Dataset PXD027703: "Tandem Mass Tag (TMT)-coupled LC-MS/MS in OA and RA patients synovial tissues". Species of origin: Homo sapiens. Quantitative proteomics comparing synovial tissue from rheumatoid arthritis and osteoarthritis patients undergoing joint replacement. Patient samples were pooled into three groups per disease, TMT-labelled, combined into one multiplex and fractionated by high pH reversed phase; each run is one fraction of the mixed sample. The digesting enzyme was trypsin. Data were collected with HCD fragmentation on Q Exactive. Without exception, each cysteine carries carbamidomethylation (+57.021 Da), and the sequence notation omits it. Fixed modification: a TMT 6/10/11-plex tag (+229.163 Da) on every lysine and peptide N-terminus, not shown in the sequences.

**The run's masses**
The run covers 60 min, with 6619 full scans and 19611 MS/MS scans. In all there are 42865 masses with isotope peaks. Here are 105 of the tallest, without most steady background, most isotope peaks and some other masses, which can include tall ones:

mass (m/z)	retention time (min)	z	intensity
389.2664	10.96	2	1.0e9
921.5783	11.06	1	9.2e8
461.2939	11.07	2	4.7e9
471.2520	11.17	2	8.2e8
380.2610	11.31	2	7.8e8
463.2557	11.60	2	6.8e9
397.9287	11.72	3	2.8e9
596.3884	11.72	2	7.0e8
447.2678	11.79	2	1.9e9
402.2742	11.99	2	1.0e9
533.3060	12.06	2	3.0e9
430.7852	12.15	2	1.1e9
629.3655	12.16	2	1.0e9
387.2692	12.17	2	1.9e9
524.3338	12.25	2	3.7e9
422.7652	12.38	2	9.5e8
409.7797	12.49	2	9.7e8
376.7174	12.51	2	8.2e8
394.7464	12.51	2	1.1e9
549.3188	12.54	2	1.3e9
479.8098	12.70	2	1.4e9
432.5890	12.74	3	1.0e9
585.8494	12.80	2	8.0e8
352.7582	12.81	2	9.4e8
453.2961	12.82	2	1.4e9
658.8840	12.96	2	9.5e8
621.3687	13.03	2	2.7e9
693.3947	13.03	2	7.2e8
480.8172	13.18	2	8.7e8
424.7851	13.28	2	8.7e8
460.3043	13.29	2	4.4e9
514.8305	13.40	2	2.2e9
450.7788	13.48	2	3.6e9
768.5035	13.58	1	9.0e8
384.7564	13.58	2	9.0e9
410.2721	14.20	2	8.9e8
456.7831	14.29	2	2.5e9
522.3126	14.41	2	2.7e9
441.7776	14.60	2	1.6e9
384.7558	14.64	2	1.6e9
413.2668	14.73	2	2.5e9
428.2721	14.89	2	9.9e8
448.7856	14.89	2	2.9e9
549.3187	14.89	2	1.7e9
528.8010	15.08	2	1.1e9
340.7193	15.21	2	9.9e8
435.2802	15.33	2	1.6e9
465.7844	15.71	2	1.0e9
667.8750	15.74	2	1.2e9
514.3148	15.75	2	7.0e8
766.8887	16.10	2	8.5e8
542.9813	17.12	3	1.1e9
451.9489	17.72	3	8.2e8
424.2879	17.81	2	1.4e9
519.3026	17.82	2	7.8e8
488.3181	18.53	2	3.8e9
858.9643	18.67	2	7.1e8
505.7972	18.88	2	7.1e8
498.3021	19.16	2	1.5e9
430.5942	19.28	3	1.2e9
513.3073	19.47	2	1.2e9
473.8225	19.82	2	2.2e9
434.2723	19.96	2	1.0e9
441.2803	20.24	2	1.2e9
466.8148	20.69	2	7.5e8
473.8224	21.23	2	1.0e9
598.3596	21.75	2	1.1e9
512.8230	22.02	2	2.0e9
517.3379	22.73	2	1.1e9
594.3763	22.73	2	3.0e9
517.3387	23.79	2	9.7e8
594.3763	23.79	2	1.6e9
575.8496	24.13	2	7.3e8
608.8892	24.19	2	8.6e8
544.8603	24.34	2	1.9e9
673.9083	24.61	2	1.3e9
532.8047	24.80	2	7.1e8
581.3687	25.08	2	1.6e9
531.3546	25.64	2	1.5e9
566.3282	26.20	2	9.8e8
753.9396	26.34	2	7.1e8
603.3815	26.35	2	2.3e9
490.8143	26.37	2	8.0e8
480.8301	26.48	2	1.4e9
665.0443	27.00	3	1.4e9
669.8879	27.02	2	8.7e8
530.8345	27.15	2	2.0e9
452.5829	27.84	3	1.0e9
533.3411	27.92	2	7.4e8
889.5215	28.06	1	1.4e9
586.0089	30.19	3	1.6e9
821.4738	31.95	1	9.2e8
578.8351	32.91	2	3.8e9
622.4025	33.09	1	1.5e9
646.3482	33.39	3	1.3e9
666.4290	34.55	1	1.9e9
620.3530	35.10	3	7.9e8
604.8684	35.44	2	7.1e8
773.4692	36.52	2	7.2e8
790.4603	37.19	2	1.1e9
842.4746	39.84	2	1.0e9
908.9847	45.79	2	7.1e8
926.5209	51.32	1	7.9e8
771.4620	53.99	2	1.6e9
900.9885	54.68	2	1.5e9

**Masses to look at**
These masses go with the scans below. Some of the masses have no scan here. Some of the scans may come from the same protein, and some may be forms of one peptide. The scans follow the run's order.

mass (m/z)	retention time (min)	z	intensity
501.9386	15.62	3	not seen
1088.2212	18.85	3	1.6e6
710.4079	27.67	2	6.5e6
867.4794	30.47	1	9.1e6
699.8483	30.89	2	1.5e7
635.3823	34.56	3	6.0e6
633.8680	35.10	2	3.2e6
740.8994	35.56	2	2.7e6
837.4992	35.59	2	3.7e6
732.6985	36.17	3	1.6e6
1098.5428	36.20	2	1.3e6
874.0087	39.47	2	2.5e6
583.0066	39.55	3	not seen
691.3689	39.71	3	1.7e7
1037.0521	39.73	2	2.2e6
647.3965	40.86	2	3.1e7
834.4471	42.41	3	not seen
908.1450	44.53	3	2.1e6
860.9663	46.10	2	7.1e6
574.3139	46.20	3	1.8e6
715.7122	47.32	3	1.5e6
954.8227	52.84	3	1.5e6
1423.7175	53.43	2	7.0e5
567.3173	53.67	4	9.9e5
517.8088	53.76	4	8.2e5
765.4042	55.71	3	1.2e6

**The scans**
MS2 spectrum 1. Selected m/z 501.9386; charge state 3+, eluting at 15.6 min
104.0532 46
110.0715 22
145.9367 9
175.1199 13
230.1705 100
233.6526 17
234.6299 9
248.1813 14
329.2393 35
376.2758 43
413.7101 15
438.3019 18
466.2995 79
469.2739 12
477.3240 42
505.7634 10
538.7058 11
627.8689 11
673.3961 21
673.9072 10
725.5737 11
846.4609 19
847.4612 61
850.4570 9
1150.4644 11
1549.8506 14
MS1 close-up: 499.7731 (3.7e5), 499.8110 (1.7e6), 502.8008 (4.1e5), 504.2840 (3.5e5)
Peptide call: VHMNDNSTK 0.99
From: Amyloid beta A4 precursor protein-binding family B member 1-interacting protein (APBB1IP, Q7Z5R6)
What each peak is: 376.2758 is y1+ | 477.3240 is y2+ | 329.2393 is b1+ | 466.2995 is b2+ | 233.6526 is b2++ | 413.7101 is b5++ | 438.3019 is a2+ | 104.0532 is M immonium | 110.0715 is H immonium | 230.1705 is tag ion

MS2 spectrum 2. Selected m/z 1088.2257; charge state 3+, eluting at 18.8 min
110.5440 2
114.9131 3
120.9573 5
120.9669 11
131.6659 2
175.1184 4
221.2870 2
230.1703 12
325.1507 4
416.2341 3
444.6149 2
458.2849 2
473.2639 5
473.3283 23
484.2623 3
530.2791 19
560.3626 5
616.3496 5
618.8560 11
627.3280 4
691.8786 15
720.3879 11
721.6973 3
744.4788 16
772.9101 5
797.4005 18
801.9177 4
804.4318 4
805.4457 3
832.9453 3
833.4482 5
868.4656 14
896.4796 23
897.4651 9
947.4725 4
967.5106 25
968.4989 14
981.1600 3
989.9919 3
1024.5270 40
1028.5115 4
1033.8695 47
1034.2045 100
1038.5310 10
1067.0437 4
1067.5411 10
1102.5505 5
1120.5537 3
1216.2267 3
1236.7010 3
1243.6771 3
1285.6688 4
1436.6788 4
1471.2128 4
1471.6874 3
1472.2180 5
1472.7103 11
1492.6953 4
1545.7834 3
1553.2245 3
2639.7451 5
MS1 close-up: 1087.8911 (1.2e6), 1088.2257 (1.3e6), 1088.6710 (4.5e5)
Peptide call: unassigned

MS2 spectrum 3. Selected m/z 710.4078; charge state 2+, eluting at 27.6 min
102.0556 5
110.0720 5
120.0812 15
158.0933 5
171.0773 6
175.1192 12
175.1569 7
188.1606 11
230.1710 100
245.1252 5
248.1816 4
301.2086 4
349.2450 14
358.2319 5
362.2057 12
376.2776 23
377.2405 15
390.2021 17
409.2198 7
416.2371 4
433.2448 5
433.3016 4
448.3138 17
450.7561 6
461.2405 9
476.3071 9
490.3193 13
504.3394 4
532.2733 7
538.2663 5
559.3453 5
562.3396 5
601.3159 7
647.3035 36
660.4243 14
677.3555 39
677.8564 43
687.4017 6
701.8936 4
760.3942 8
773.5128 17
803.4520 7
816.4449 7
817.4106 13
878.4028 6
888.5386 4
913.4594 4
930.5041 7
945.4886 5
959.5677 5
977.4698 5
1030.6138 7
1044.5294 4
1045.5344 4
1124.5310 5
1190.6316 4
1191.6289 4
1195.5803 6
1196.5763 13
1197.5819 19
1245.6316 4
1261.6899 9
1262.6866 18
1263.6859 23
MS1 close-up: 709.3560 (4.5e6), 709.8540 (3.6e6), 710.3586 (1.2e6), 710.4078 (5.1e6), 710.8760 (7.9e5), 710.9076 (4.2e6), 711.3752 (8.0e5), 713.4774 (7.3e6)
Peptide call: CAADLGLNK 0.99
From: Adenosine 5'-monophosphoramidase HINT1 (HINT1, P49773)
What each peak is: 376.2776 is y1+ | 490.3193 is y2+ | 660.4243 is y4+ | 773.5128 is y5+ | 888.5386 is y6+ | 959.5677 is y7+ | 1030.6138 is y8+ | 390.2021 is b1+ | 461.2405 is b2+ | 532.2733 is b3+ | 647.3035 is b4+ | 760.3942 is b5+ | 817.4106 is b6+ | 930.5041 is b7+ | 1044.5294 is b8+ | 362.2057 is a1+ | 433.2448 is a2+ | 701.8936 is precursor-NH3++ | 230.1710 is tag ion | 1045.5344 is b8+ isotope

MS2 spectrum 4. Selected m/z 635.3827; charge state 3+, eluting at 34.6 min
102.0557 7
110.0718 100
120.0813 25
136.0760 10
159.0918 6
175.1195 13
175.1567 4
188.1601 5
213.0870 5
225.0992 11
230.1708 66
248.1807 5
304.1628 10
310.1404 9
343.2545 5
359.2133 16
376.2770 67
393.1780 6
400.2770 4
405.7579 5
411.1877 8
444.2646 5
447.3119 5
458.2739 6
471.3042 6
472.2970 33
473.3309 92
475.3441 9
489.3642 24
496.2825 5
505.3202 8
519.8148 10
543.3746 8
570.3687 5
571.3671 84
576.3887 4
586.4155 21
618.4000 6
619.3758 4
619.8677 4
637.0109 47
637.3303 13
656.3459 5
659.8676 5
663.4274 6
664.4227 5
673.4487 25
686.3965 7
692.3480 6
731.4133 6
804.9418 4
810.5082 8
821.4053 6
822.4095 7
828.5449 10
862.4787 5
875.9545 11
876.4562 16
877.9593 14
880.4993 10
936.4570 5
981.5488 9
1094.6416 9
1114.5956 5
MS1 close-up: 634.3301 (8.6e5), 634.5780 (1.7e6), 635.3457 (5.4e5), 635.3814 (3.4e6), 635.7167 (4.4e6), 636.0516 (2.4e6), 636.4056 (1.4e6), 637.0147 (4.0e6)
Peptide call: ELVPPDTLHSLPK 0.99
From: Rho guanine nucleotide exchange factor 1 (ARHGEF1, Q92888)
What each peak is: 376.2770 is y1+ | 473.3309 is y2+ | 586.4155 is y3+ | 673.4487 is y4+ | 810.5082 is y5+ | 405.7579 is y5++ | 359.2133 is b1+ | 472.2970 is b2+ | 571.3671 is b3+ | 880.4993 is b6+ | 981.5488 is b7+ | 1094.6416 is b8+ | 659.8676 is b10++ | 543.3746 is a3+ | 213.0870 is int(PD) | 225.0992 is int(HS) | 310.1404 is int(PPD) | 411.1877 is int(PPDT) | 102.0557 is E immonium | 110.0718 is H immonium | 230.1708 is tag ion

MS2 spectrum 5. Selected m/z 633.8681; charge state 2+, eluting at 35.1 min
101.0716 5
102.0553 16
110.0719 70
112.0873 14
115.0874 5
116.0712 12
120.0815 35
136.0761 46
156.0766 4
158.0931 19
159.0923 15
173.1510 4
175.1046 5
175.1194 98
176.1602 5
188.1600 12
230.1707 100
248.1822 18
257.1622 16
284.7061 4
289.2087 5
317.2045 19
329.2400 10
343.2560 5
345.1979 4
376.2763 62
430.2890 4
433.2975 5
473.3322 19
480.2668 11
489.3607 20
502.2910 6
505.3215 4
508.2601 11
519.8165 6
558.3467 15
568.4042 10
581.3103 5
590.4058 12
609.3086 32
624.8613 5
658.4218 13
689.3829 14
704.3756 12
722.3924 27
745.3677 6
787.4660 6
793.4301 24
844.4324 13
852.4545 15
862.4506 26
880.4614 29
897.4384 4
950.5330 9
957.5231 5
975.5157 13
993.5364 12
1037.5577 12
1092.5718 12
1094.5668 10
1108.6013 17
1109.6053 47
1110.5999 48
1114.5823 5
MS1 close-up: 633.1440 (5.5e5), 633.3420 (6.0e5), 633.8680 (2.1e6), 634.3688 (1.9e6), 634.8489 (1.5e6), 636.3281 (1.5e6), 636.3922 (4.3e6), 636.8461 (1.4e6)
Peptide call: SYEIASLVR 0.99
From: Sphingomyelin phosphodiesterase 4 (SMPD4, Q9NXE4)
What each peak is: 175.1194 is y1+ | 658.4218 is y6+ | 787.4660 is y7+ | 950.5330 is y8+ | 317.2045 is b1+ | 480.2668 is b2+ | 609.3086 is b3+ | 722.3924 is b4+ | 793.4301 is b5+ | 880.4614 is b6+ | 993.5364 is b7+ | 158.0931 is y1-NH3+ | 257.1622 is y2-NH3+ | 704.3756 is b4-H2O+ | 862.4506 is b6-H2O+ | 289.2087 is a1+ | 581.3103 is a3+ | 624.8613 is precursor-H2O++ | 102.0553 is E immonium | 112.0873 is R-NH3 immonium | 136.0761 is Y immonium | 230.1707 is tag ion

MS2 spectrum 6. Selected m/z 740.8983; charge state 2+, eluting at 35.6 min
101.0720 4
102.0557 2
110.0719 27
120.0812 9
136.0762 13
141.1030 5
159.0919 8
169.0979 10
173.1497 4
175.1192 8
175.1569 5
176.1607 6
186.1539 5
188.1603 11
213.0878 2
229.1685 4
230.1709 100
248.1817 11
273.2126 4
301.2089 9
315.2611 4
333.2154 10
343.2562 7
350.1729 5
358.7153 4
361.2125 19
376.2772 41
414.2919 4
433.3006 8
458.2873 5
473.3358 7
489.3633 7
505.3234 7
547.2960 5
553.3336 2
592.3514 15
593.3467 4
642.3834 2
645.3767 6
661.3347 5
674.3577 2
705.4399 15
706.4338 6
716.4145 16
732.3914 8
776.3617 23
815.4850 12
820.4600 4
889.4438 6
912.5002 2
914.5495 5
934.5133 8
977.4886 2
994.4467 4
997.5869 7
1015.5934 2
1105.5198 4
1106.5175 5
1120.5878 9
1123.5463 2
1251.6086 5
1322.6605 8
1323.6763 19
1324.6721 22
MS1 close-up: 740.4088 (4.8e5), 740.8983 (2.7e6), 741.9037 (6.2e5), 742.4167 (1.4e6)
Peptide call: MWNDLSEK 0.99
From: Nucleolar transcription factor 1 (UBTF, P17480)
What each peak is: 376.2772 is y1+ | 505.3234 is y2+ | 592.3514 is y3+ | 705.4399 is y4+ | 820.4600 is y5+ | 934.5133 is y6+ | 1120.5878 is y7+ | 361.2125 is b1+ | 547.2960 is b2+ | 661.3347 is b3+ | 776.3617 is b4+ | 889.4438 is b5+ | 1105.5198 is b7+ | 333.2154 is a1+ | 732.3914 is precursor-NH3++ | 102.0557 is E immonium | 159.0919 is W immonium | 230.1709 is tag ion | 1106.5175 is b7+ isotope

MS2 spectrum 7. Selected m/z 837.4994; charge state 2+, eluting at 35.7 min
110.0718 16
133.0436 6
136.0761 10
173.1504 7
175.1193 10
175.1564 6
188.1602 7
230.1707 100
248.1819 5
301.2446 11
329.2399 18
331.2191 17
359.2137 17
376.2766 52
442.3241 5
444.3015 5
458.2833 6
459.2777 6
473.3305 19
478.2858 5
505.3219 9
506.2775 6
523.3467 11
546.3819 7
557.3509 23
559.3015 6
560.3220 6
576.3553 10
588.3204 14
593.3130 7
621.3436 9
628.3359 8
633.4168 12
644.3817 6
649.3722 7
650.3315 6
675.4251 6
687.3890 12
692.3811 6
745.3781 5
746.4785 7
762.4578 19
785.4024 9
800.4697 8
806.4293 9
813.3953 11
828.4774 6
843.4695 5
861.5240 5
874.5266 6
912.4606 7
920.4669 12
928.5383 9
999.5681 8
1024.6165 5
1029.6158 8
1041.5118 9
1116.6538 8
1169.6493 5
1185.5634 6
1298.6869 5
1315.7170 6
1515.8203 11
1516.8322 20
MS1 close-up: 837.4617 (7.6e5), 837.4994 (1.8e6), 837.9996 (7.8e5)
Peptide call: TQEVLQAVAEK 0.99
From: A-kinase anchor protein 12 (AKAP12, Q02952)
What each peak is: 376.2766 is y1+ | 505.3219 is y2+ | 576.3553 is y3+ | 675.4251 is y4+ | 874.5266 is y6+ | 331.2191 is b1+ | 459.2777 is b2+ | 588.3204 is b3+ | 687.3890 is b4+ | 800.4697 is b5+ | 928.5383 is b6+ | 999.5681 is b7+ | 560.3220 is a3+ | 230.1707 is tag ion
Further peaks fit a co-eluting peptide: EFSGYVESGLK, charge 2, m/z 837.46; its peaks: 546.3819 is y3+ | 593.3130 is b3+ | 633.4168 is y4+ | 650.3315 is b4+ | 762.4578 is y5+ | 813.3953 is b5+ | 861.5240 is y6+ | 1041.5118 is b7+ | 1185.5634 is b9+ | 1315.7170 is y10+

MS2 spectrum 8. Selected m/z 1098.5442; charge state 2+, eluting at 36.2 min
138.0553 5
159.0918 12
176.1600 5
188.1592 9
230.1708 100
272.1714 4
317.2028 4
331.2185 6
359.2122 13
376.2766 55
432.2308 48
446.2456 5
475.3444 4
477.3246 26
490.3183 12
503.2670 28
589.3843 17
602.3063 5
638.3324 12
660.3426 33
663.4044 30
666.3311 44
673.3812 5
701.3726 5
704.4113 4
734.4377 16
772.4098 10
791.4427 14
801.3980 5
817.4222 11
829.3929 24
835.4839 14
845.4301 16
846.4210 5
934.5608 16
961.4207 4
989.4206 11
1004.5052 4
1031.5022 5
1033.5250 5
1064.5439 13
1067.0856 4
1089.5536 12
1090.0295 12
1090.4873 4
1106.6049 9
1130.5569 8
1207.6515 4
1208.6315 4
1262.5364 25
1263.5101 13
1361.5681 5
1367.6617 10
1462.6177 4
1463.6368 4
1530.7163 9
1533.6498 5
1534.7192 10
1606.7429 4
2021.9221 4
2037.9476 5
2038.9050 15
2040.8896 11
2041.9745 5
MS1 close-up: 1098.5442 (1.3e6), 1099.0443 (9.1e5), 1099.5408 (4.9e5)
Peptide call: SDAYYCTGDVTAWTK 0.99
From: Poly [ADP-ribose] polymerase 1 (PARP1, P09874)
What each peak is: 376.2766 is y1+ | 477.3246 is y2+ | 663.4044 is y3+ | 734.4377 is y4+ | 835.4839 is y5+ | 934.5608 is y6+ | 1106.6049 is y8+ | 1207.6515 is y9+ | 1367.6617 is y10+ | 1530.7163 is y11+ | 317.2028 is b1+ | 432.2308 is b2+ | 503.2670 is b3+ | 666.3311 is b4+ | 829.3929 is b5+ | 989.4206 is b6+ | 1090.4873 is b7+ | 1262.5364 is b9+ | 1361.5681 is b10+ | 1462.6177 is b11+ | 1533.6498 is b12+ | 638.3324 is a4+ | 801.3980 is a5+ | 1089.5536 is precursor-H2O++ | 1090.0295 is precursor-NH3++ | 159.0918 is W immonium | 230.1708 is tag ion

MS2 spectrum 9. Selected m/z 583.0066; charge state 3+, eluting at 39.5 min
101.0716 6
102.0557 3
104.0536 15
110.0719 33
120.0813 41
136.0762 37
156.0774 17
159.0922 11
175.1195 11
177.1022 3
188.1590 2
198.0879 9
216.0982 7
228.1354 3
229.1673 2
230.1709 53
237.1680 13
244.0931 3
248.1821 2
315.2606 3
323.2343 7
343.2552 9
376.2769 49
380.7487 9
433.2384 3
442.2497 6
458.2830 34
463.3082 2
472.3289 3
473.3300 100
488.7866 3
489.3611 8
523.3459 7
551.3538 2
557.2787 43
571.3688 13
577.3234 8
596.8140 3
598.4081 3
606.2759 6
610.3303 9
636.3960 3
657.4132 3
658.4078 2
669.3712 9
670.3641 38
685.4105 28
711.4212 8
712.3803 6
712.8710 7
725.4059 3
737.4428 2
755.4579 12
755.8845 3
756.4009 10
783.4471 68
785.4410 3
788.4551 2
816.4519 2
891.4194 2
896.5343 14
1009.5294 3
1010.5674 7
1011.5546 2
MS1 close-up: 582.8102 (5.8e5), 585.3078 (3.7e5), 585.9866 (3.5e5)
Peptide call: PDDLLINTYPK 0.99
From: Sulfotransferase 1A3 (SULT1A3, P0DMM9)
What each peak is: 376.2769 is y1+ | 473.3300 is y2+ | 237.1680 is y2++ | 636.3960 is y3+ | 737.4428 is y4+ | 442.2497 is b2+ | 557.2787 is b3+ | 670.3641 is b4+ | 783.4471 is b5+ | 896.5343 is b6+ | 1010.5674 is b7+ | 755.4579 is a5+ | 198.0879 is int(NT-H2O) | 216.0982 is int(NT) | 228.1354 is int(IN) | 136.0762 is Y immonium | 230.1709 is tag ion

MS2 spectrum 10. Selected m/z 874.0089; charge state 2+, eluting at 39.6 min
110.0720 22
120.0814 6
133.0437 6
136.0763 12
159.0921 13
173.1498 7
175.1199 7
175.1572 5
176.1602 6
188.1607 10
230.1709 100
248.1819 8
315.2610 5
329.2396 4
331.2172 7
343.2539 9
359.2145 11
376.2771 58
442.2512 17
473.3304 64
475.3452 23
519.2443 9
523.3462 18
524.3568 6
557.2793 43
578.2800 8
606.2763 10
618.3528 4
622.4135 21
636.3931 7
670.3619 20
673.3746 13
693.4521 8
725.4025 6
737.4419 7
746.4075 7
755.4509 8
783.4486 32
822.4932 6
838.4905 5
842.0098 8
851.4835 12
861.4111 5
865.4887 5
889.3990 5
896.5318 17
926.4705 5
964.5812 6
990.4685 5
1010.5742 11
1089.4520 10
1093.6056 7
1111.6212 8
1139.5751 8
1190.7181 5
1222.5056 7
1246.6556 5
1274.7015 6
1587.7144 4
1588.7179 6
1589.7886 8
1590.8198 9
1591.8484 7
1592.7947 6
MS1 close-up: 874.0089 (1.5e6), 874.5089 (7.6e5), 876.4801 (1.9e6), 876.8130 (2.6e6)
The same neutral mass as scan 9, in a different charge state and at about the same time. The peaks in common include scan 9's b4+, b5+, b6+, b7+, y1+, y2+, y3+ and y4+.
Peptide call: PDDLLINTYPK 0.99
From: Sulfotransferase 1A3 (SULT1A3, P0DMM9)
What each peak is: 376.2771 is y1+ | 473.3304 is y2+ | 636.3931 is y3+ | 737.4419 is y4+ | 851.4835 is y5+ | 442.2512 is b2+ | 557.2793 is b3+ | 670.3619 is b4+ | 783.4486 is b5+ | 896.5318 is b6+ | 1010.5742 is b7+ | 1111.6212 is b8+ | 1093.6056 is b8-H2O+ | 755.4509 is a5+ | 865.4887 is precursor-NH3++ | 136.0763 is Y immonium | 230.1709 is tag ion

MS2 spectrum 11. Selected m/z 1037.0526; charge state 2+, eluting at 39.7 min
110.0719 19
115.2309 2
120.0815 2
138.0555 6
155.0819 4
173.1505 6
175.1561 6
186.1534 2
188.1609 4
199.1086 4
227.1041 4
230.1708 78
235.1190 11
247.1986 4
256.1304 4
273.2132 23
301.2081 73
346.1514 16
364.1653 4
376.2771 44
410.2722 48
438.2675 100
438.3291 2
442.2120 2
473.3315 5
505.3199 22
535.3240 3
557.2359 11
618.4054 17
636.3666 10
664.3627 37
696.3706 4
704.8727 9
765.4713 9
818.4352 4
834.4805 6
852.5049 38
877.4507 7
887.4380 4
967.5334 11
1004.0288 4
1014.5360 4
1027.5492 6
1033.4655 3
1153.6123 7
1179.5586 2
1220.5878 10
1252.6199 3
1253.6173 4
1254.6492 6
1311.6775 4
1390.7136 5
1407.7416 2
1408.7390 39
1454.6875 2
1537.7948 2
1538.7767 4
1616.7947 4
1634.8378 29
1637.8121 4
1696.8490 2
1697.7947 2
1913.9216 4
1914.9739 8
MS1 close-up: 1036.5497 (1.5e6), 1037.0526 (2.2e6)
Peptide call: AHPEPGTWDSFLEK via the M+1 peak 0.99
From: Sulfotransferase 1A3 (SULT1A3, P0DMM9)
What each peak is: 376.2771 is y1+ | 505.3199 is y2+ | 618.4054 is y3+ | 765.4713 is y4+ | 852.5049 is y5+ | 967.5334 is y6+ | 1153.6123 is y7+ | 1254.6492 is y8+ | 1311.6775 is y9+ | 1408.7390 is y10+ | 704.8727 is y10++ | 1537.7948 is y11+ | 1634.8378 is y12+ | 301.2081 is b1+ | 438.2675 is b2+ | 535.3240 is b3+ | 664.3627 is b4+ | 818.4352 is b6+ | 1220.5878 is b9+ | 1454.6875 is b11+ | 1390.7136 is y10-H2O+ | 877.4507 is y13-H2O++ | 273.2132 is a1+ | 410.2722 is a2+ | 636.3666 is a4+ | 1027.5492 is precursor-H2O++ | 155.0819 is int(PG) | 199.1086 is int(PE-CO) | 227.1041 is int(PE) | 235.1190 is int(HP) | 256.1304 is int(PGT) | 346.1514 is int(HPE-H2O) | 364.1653 is int(HPE) | 442.2120 is int(PGTW) | 557.2359 is int(PGTWD) | 110.0719 is H immonium | 120.0815 is F immonium | 230.1708 is tag ion

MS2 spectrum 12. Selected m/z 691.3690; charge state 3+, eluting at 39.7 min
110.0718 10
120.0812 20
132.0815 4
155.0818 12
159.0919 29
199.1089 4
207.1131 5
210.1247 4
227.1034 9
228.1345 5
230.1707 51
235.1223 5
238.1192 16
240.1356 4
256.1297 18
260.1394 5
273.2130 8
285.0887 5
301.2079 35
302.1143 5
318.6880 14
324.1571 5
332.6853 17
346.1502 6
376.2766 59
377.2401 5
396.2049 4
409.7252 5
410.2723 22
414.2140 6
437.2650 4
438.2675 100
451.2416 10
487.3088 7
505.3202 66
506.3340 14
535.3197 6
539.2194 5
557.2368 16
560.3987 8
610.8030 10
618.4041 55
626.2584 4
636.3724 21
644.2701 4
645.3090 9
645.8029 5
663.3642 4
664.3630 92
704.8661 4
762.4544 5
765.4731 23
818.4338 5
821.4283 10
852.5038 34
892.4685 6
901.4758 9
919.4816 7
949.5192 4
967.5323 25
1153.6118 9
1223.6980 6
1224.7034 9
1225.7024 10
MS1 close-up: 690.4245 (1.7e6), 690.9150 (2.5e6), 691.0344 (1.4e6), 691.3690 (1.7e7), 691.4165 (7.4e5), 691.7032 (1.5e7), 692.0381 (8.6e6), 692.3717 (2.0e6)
Peptide call: AHPEPGTWDSFLEK 0.99
From: Sulfotransferase 1A3 (SULT1A3, P0DMM9)
What each peak is: 376.2766 is y1+ | 505.3202 is y2+ | 618.4041 is y3+ | 765.4731 is y4+ | 852.5038 is y5+ | 967.5323 is y6+ | 1153.6118 is y7+ | 704.8661 is y10++ | 301.2079 is b1+ | 438.2675 is b2+ | 535.3197 is b3+ | 664.3630 is b4+ | 332.6853 is b4++ | 818.4338 is b6+ | 409.7252 is b6++ | 919.4816 is b7+ | 610.8030 is b9++ | 487.3088 is y2-H2O+ | 949.5192 is y6-H2O+ | 901.4758 is b7-H2O+ | 451.2416 is b7-H2O++ | 645.3090 is b10-H2O++ | 273.2130 is a1+ | 410.2723 is a2+ | 636.3724 is a4+ | 155.0818 is int(PG) | 199.1089 is int(PE-CO) | 227.1034 is int(PE) | 238.1192 is int(PGT-H2O) | 256.1297 is int(PGT) | 302.1143 is int(WD) | 324.1571 is int(PEP) | 557.2368 is int(PGTWD) | 644.2701 is int(PGTWDS) | 110.0718 is H immonium | 120.0812 is F immonium | 159.0919 is W immonium | 230.1707 is tag ion

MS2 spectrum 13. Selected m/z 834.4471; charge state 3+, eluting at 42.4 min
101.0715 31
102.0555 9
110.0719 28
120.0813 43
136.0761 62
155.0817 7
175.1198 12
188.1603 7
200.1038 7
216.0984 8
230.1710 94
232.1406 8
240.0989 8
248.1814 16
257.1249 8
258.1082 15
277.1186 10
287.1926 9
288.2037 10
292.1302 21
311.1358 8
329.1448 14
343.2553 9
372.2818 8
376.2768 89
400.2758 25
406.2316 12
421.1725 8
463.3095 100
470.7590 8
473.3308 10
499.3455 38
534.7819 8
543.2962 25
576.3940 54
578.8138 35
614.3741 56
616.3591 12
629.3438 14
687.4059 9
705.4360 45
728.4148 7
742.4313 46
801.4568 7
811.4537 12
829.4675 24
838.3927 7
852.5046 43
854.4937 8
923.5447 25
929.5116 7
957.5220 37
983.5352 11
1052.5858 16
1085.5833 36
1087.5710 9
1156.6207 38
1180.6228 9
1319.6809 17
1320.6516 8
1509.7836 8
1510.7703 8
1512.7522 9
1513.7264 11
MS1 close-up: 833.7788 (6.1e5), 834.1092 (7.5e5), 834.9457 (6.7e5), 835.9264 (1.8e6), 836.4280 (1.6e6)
Peptide call: not identified
Some peaks fit a peptide that may have been co-isolated: GIVDQSQQAYQEAFEISK, charge 3, m/z 833.78; its peaks: 376.2768 is y1+ | 400.2758 is b2+ | 463.3095 is y2+ | 499.3455 is b3+ | 576.3940 is y3+ | 614.3741 is b4+ | 705.4360 is y4+ | 742.4313 is b5+ | 829.4675 is b6+ | 852.5046 is y5+ | 923.5447 is y6+ | 957.5220 is b7+ | 1052.5858 is y7+ | 1085.5833 is b8+ | 1156.6207 is b9+ | 1319.6809 is b10+

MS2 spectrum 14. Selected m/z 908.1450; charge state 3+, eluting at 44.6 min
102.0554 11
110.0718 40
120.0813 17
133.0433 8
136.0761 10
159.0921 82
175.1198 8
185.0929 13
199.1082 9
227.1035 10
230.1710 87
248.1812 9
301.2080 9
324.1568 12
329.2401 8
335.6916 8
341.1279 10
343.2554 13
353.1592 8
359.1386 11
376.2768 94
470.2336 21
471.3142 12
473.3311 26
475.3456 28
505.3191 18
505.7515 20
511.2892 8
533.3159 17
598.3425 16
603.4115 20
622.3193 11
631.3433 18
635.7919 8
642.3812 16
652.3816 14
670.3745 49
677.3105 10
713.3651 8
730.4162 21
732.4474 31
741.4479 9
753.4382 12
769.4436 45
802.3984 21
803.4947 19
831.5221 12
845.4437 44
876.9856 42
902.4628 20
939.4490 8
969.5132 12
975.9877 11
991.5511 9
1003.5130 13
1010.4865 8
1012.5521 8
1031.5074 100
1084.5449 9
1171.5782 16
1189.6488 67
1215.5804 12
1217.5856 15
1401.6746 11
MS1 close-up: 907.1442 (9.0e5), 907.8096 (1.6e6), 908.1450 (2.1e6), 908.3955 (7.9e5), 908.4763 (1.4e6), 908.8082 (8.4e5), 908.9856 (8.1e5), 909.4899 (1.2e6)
Peptide call: IQCVDGEWTTLPTCVEQVK via the M+1 peak 0.99
From: Complement factor H-related protein 5 (CFHR5, Q9BXR6)
What each peak is: 376.2768 is y1+ | 475.3456 is y2+ | 732.4474 is y4+ | 831.5221 is y5+ | 991.5511 is y6+ | 1189.6488 is y8+ | 343.2554 is b1+ | 471.3142 is b2+ | 631.3433 is b3+ | 730.4162 is b4+ | 845.4437 is b5+ | 902.4628 is b6+ | 1031.5074 is b7+ | 1217.5856 is b8+ | 1401.6746 is b10-H2O+ | 1003.5130 is a7+ | 199.1082 is int(PT) | 341.1279 is int(PTC-H2O) | 359.1386 is int(PTC) | 102.0554 is E immonium | 133.0433 is C(cam) immonium | 159.0921 is W immonium | 230.1710 is tag ion

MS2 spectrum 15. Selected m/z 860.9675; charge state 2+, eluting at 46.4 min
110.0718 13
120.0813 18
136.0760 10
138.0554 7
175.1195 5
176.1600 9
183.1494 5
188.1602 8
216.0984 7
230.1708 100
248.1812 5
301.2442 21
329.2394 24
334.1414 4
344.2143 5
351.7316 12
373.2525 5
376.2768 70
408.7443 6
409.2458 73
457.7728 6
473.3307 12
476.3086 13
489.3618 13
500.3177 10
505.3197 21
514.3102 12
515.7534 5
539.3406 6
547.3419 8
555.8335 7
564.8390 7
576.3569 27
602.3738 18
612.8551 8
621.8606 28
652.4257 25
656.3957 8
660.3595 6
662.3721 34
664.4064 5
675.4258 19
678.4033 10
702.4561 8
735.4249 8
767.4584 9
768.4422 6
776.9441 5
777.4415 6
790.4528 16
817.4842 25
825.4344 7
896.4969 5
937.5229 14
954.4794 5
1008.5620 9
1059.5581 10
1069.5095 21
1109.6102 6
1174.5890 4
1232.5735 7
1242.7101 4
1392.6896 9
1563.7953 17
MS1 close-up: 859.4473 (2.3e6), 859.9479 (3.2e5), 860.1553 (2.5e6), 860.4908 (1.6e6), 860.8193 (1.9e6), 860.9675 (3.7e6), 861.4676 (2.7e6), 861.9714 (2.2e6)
Peptide call: VFADYEDYIK 0.99
From: Glycogen phosphorylase, muscle form (PYGM, P11217)
What each peak is: 376.2768 is y1+ | 489.3618 is y2+ | 652.4257 is y3+ | 767.4584 is y4+ | 896.4969 is y5+ | 1059.5581 is y6+ | 1174.5890 is y7+ | 1392.6896 is y9+ | 329.2394 is b1+ | 476.3086 is b2+ | 547.3419 is b3+ | 662.3721 is b4+ | 825.4344 is b5+ | 954.4794 is b6+ | 1069.5095 is b7+ | 1232.5735 is b8+ | 301.2442 is a1+ | 334.1414 is int(FAD) | 120.0813 is F immonium | 136.0760 is Y immonium | 230.1708 is tag ion

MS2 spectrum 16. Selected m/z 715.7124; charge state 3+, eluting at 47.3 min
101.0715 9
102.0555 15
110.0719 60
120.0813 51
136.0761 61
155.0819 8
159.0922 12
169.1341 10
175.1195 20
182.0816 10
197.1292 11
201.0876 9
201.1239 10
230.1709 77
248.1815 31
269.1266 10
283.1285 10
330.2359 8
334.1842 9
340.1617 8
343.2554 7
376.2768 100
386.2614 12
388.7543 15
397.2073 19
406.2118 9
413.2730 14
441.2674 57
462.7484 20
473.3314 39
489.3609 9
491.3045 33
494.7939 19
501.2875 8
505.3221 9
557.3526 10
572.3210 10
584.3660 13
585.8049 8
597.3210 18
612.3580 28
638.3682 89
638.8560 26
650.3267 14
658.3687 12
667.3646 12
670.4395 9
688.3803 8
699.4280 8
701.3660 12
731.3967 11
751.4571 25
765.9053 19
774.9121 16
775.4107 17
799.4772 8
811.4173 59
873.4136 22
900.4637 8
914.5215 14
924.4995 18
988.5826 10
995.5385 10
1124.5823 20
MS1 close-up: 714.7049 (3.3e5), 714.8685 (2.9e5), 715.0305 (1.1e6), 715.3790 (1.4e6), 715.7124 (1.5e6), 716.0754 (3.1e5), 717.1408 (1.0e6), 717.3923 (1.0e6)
Peptide call: VDILENQAMDVSNQLAR 0.35
From: Glutathione S-transferase Mu 4 (GSTM4, Q03013), if the peptide is right
What each peak is: 175.1195 is y1+ | 688.3803 is y6+ | 557.3526 is b3+ | 670.4395 is b4+ | 799.4772 is b5+ | 101.0715 is Q immonium | 102.0555 is E immonium | 230.1709 is tag ion

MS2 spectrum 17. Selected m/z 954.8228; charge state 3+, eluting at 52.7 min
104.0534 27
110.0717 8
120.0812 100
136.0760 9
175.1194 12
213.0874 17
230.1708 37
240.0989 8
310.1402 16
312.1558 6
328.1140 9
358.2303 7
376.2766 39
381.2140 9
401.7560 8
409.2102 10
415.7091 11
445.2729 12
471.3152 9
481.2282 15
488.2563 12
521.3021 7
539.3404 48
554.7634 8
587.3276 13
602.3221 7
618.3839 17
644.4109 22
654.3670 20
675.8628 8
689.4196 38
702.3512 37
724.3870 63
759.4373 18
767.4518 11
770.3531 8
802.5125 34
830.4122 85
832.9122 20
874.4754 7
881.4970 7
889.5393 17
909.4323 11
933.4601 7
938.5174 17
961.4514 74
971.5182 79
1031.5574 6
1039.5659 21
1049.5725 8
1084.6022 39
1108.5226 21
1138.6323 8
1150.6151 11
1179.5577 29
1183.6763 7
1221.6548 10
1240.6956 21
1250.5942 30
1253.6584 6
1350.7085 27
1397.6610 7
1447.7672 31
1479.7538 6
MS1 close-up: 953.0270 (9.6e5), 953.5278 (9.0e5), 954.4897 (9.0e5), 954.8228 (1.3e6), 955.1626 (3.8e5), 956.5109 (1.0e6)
Peptide call: EEVDQMFAAFP[Oxidation]PDVTGNLDYK via the M+2 peak 0.90
From: Myosin regulatory light chain 2, ventricular/cardiac muscle isoform (MYL2, P10916)
What each peak is: 376.2766 is y1+ | 539.3404 is y2+ | 654.3670 is y3+ | 767.4518 is y4+ | 881.4970 is y5+ | 938.5174 is y6+ | 1039.5659 is y7+ | 1138.6323 is y8+ | 1253.6584 is y9+ | 1350.7085 is y10+ | 675.8628 is y10++ | 488.2563 is b2+ | 587.3276 is b3+ | 702.3512 is b4+ | 830.4122 is b5+ | 961.4514 is b6+ | 1108.5226 is b7+ | 1179.5577 is b8+ | 1250.5942 is b9+ | 1397.6610 is b10+ | 933.4601 is a6+ | 213.0874 is int(PD) | 312.1558 is int(PDV) | 104.0534 is M immonium | 120.0812 is F immonium | 136.0760 is Y immonium | 230.1708 is tag ion

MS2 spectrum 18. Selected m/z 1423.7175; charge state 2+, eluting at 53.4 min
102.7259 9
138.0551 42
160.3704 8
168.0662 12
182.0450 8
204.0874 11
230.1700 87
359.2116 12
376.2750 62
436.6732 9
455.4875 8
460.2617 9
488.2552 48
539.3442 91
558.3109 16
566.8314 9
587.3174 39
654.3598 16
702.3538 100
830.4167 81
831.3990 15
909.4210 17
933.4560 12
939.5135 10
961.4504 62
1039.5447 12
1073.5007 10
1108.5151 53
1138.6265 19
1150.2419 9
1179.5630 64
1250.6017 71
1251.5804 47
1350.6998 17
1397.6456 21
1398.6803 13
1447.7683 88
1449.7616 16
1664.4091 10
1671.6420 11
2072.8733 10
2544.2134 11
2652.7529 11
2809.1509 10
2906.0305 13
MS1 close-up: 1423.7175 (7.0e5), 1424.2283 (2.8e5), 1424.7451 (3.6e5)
Peptide call: EEVDQMFAAFPPDVTGNLDYK via the M+2 peak 0.99
From: Myosin regulatory light chain 2, ventricular/cardiac muscle isoform (MYL2, P10916)
What each peak is: 376.2750 is y1+ | 539.3442 is y2+ | 654.3598 is y3+ | 1039.5447 is y7+ | 1138.6265 is y8+ | 1350.6998 is y10+ | 1447.7683 is y11+ | 359.2116 is b1+ | 488.2552 is b2+ | 587.3174 is b3+ | 702.3538 is b4+ | 830.4167 is b5+ | 961.4504 is b6+ | 1108.5151 is b7+ | 1179.5630 is b8+ | 1250.6017 is b9+ | 1397.6456 is b10+ | 460.2617 is a2+ | 933.4560 is a6+ | 230.1700 is tag ion

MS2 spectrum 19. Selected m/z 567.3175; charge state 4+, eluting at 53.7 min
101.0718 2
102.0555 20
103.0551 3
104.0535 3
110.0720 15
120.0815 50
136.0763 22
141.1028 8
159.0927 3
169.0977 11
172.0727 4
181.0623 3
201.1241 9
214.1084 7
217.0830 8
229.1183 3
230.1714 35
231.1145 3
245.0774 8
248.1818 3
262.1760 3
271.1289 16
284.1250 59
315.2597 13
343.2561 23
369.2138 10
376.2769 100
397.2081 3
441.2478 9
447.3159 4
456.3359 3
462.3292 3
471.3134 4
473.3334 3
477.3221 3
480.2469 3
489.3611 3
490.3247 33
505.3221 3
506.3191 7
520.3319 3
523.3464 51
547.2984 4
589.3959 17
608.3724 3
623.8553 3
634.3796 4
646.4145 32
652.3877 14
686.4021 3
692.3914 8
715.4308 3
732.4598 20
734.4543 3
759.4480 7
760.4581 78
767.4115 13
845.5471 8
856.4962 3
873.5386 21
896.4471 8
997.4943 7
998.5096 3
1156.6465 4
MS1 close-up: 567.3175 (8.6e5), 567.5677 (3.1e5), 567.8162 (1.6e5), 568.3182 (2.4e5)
Peptide call: LFVGNLPADITEDEFK 0.99
From: Splicing factor, proline- and glutamine-rich (SFPQ, P23246)
What each peak is: 376.2769 is y1+ | 523.3464 is y2+ | 262.1760 is y2++ | 652.3877 is y3+ | 767.4115 is y4+ | 896.4471 is y5+ | 997.4943 is y6+ | 343.2561 is b1+ | 490.3247 is b2+ | 589.3959 is b3+ | 646.4145 is b4+ | 760.4581 is b5+ | 873.5386 is b6+ | 1156.6465 is b9+ | 506.3191 is y2-NH3+ | 634.3796 is y3-H2O+ | 315.2597 is a1+ | 462.3292 is a2+ | 732.4598 is a5+ | 845.5471 is a6+ | 141.1028 is int(PA-CO) | 169.0977 is int(PA) | 172.0727 is int(GN) | 201.1241 is int(DI-CO) | 217.0830 is int(ED-CO) | 229.1183 is int(DI) | 245.0774 is int(ED) | 284.1250 is int(PAD) | 397.2081 is int(LPAD) | 102.0555 is E immonium | 120.0815 is F immonium | 230.1714 is tag ion

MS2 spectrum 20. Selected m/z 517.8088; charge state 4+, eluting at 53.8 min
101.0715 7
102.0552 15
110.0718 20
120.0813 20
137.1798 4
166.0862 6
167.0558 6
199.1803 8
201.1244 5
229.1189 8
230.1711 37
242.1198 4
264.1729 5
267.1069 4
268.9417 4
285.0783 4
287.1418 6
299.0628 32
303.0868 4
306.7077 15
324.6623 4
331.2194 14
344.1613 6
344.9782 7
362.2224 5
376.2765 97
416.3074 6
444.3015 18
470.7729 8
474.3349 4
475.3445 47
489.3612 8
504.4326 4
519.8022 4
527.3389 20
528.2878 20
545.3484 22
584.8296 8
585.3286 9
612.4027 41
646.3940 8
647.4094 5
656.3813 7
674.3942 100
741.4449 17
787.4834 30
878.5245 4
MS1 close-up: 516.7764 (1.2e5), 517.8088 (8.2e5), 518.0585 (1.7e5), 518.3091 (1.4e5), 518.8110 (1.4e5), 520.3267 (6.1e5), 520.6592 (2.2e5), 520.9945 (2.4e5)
Peptide call: TLTELILDAQEHVK 0.99
From: Nucleolar transcription factor 1 (UBTF, P17480)
What each peak is: 376.2765 is y1+ | 475.3445 is y2+ | 612.4027 is y3+ | 306.7077 is y3++ | 741.4449 is y4+ | 470.7729 is y6++ | 528.2878 is y7++ | 584.8296 is y8++ | 331.2194 is b1+ | 444.3015 is b2+ | 545.3484 is b3+ | 674.3942 is b4+ | 787.4834 is b5+ | 362.2224 is y4-H2O++ | 527.3389 is b3-H2O+ | 656.3813 is b4-H2O+ | 416.3074 is a2+ | 646.3940 is a4+ | 201.1244 is int(LD-CO) | 229.1189 is int(LD) | 267.1069 is int(EH) | 101.0715 is Q immonium | 102.0552 is E immonium | 110.0718 is H immonium | 230.1711 is tag ion | 585.3286 is y8++ isotope

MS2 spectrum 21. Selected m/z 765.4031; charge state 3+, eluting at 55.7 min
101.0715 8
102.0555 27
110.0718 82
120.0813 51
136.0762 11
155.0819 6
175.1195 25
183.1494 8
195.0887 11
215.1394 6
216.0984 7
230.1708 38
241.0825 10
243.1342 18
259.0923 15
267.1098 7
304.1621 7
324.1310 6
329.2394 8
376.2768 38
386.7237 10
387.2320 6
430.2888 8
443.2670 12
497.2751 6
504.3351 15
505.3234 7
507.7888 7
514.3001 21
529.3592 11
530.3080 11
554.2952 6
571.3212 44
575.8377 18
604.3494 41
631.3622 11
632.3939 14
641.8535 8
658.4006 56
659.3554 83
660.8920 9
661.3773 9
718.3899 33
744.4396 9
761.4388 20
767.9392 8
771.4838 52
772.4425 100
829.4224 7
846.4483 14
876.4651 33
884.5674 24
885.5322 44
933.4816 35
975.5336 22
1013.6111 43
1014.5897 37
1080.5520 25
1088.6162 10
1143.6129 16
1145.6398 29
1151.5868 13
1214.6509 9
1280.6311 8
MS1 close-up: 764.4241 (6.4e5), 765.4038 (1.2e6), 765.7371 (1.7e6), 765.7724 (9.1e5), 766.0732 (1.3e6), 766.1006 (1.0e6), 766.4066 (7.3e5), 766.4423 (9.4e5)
Peptide call: VSNELLEEAFSQFGPIER 0.99
From: Splicing factor, proline- and glutamine-rich (SFPQ, P23246)
What each peak is: 175.1195 is y1+ | 304.1621 is y2+ | 514.3001 is y4+ | 571.3212 is y5+ | 718.3899 is y6+ | 846.4483 is y7+ | 933.4816 is y8+ | 1080.5520 is y9+ | 1151.5868 is y10+ | 1280.6311 is y11+ | 329.2394 is b1+ | 659.3554 is b4+ | 772.4425 is b5+ | 885.5322 is b6+ | 1143.6129 is b8+ | 1214.6509 is b9+ | 497.2751 is y4-NH3+ | 554.2952 is y5-NH3+ | 829.4224 is y7-NH3+ | 631.3622 is a4+ | 155.0819 is int(GP) | 215.1394 is int(EL-CO) | 216.0984 is int(SQ) | 241.0825 is int(EE-H2O) | 243.1342 is int(EL) | 259.0923 is int(EE) | 101.0715 is Q immonium | 102.0555 is E immonium | 120.0813 is F immonium | 230.1708 is tag ion

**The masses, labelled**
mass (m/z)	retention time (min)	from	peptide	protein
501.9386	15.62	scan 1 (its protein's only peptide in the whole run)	VHMNDNSTK	APBB1IP (rests on one peptide)
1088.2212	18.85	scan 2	unknown	-
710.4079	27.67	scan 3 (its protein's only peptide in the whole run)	CAADLGLNK	HINT1 (rests on one peptide)
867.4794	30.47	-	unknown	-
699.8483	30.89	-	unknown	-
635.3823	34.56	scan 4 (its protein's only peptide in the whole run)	ELVPPDTLHSLPK	ARHGEF1 (rests on one peptide)
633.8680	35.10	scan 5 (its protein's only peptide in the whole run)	SYEIASLVR	SMPD4 (rests on one peptide)
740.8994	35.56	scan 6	MWNDLSEK	UBTF
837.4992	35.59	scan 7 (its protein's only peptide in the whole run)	TQEVLQAVAEK	AKAP12 (rests on one peptide)
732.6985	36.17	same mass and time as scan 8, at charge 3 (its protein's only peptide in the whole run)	SDAYYCTGDVTAWTK	PARP1 (rests on one peptide)
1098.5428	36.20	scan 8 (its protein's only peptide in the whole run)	SDAYYCTGDVTAWTK	PARP1 (rests on one peptide)
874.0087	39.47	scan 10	PDDLLINTYPK	SULT1A3
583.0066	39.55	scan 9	PDDLLINTYPK	SULT1A3
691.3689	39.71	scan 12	AHPEPGTWDSFLEK	SULT1A3
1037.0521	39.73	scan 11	AHPEPGTWDSFLEK via the M+1 peak	SULT1A3
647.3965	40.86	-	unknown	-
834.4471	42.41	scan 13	unknown	-
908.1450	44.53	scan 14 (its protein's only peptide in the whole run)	IQCVDGEWTTLPTCVEQVK via the M+1 peak	CFHR5 (rests on one peptide)
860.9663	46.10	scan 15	VFADYEDYIK	PYGM
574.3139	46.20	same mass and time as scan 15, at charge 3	VFADYEDYIK	PYGM
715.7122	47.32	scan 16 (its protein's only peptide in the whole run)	VDILENQAMDVSNQLAR (only a guess)	GSTM4, if the peptide is right (rests on one peptide)
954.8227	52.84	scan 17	EEVDQMFAAFP[Oxidation]PDVTGNLDYK via the M+2 peak	MYL2
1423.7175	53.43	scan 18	EEVDQMFAAFPPDVTGNLDYK via the M+2 peak	MYL2
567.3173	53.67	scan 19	LFVGNLPADITEDEFK	SFPQ
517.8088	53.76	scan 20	TLTELILDAQEHVK	UBTF
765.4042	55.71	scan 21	VSNELLEEAFSQFGPIER	SFPQ

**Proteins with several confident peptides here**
- Scans 6 and 20: 2 peptides of Nucleolar transcription factor 1 (UBTF, P17480). These scans cover residues 84-97 and 444-451 of its 764 residues.
- Scans 9, 10, 11 and 12: 2 peptides of Sulfotransferase 1A3 (SULT1A3, P0DMM9). These scans cover residues 38-48 and 148-161 of its 295 residues.
- Scans 19 and 21: 2 peptides of Splicing factor, proline- and glutamine-rich (SFPQ, P23246). These scans cover residues 299-314 and 382-399 of its 707 residues.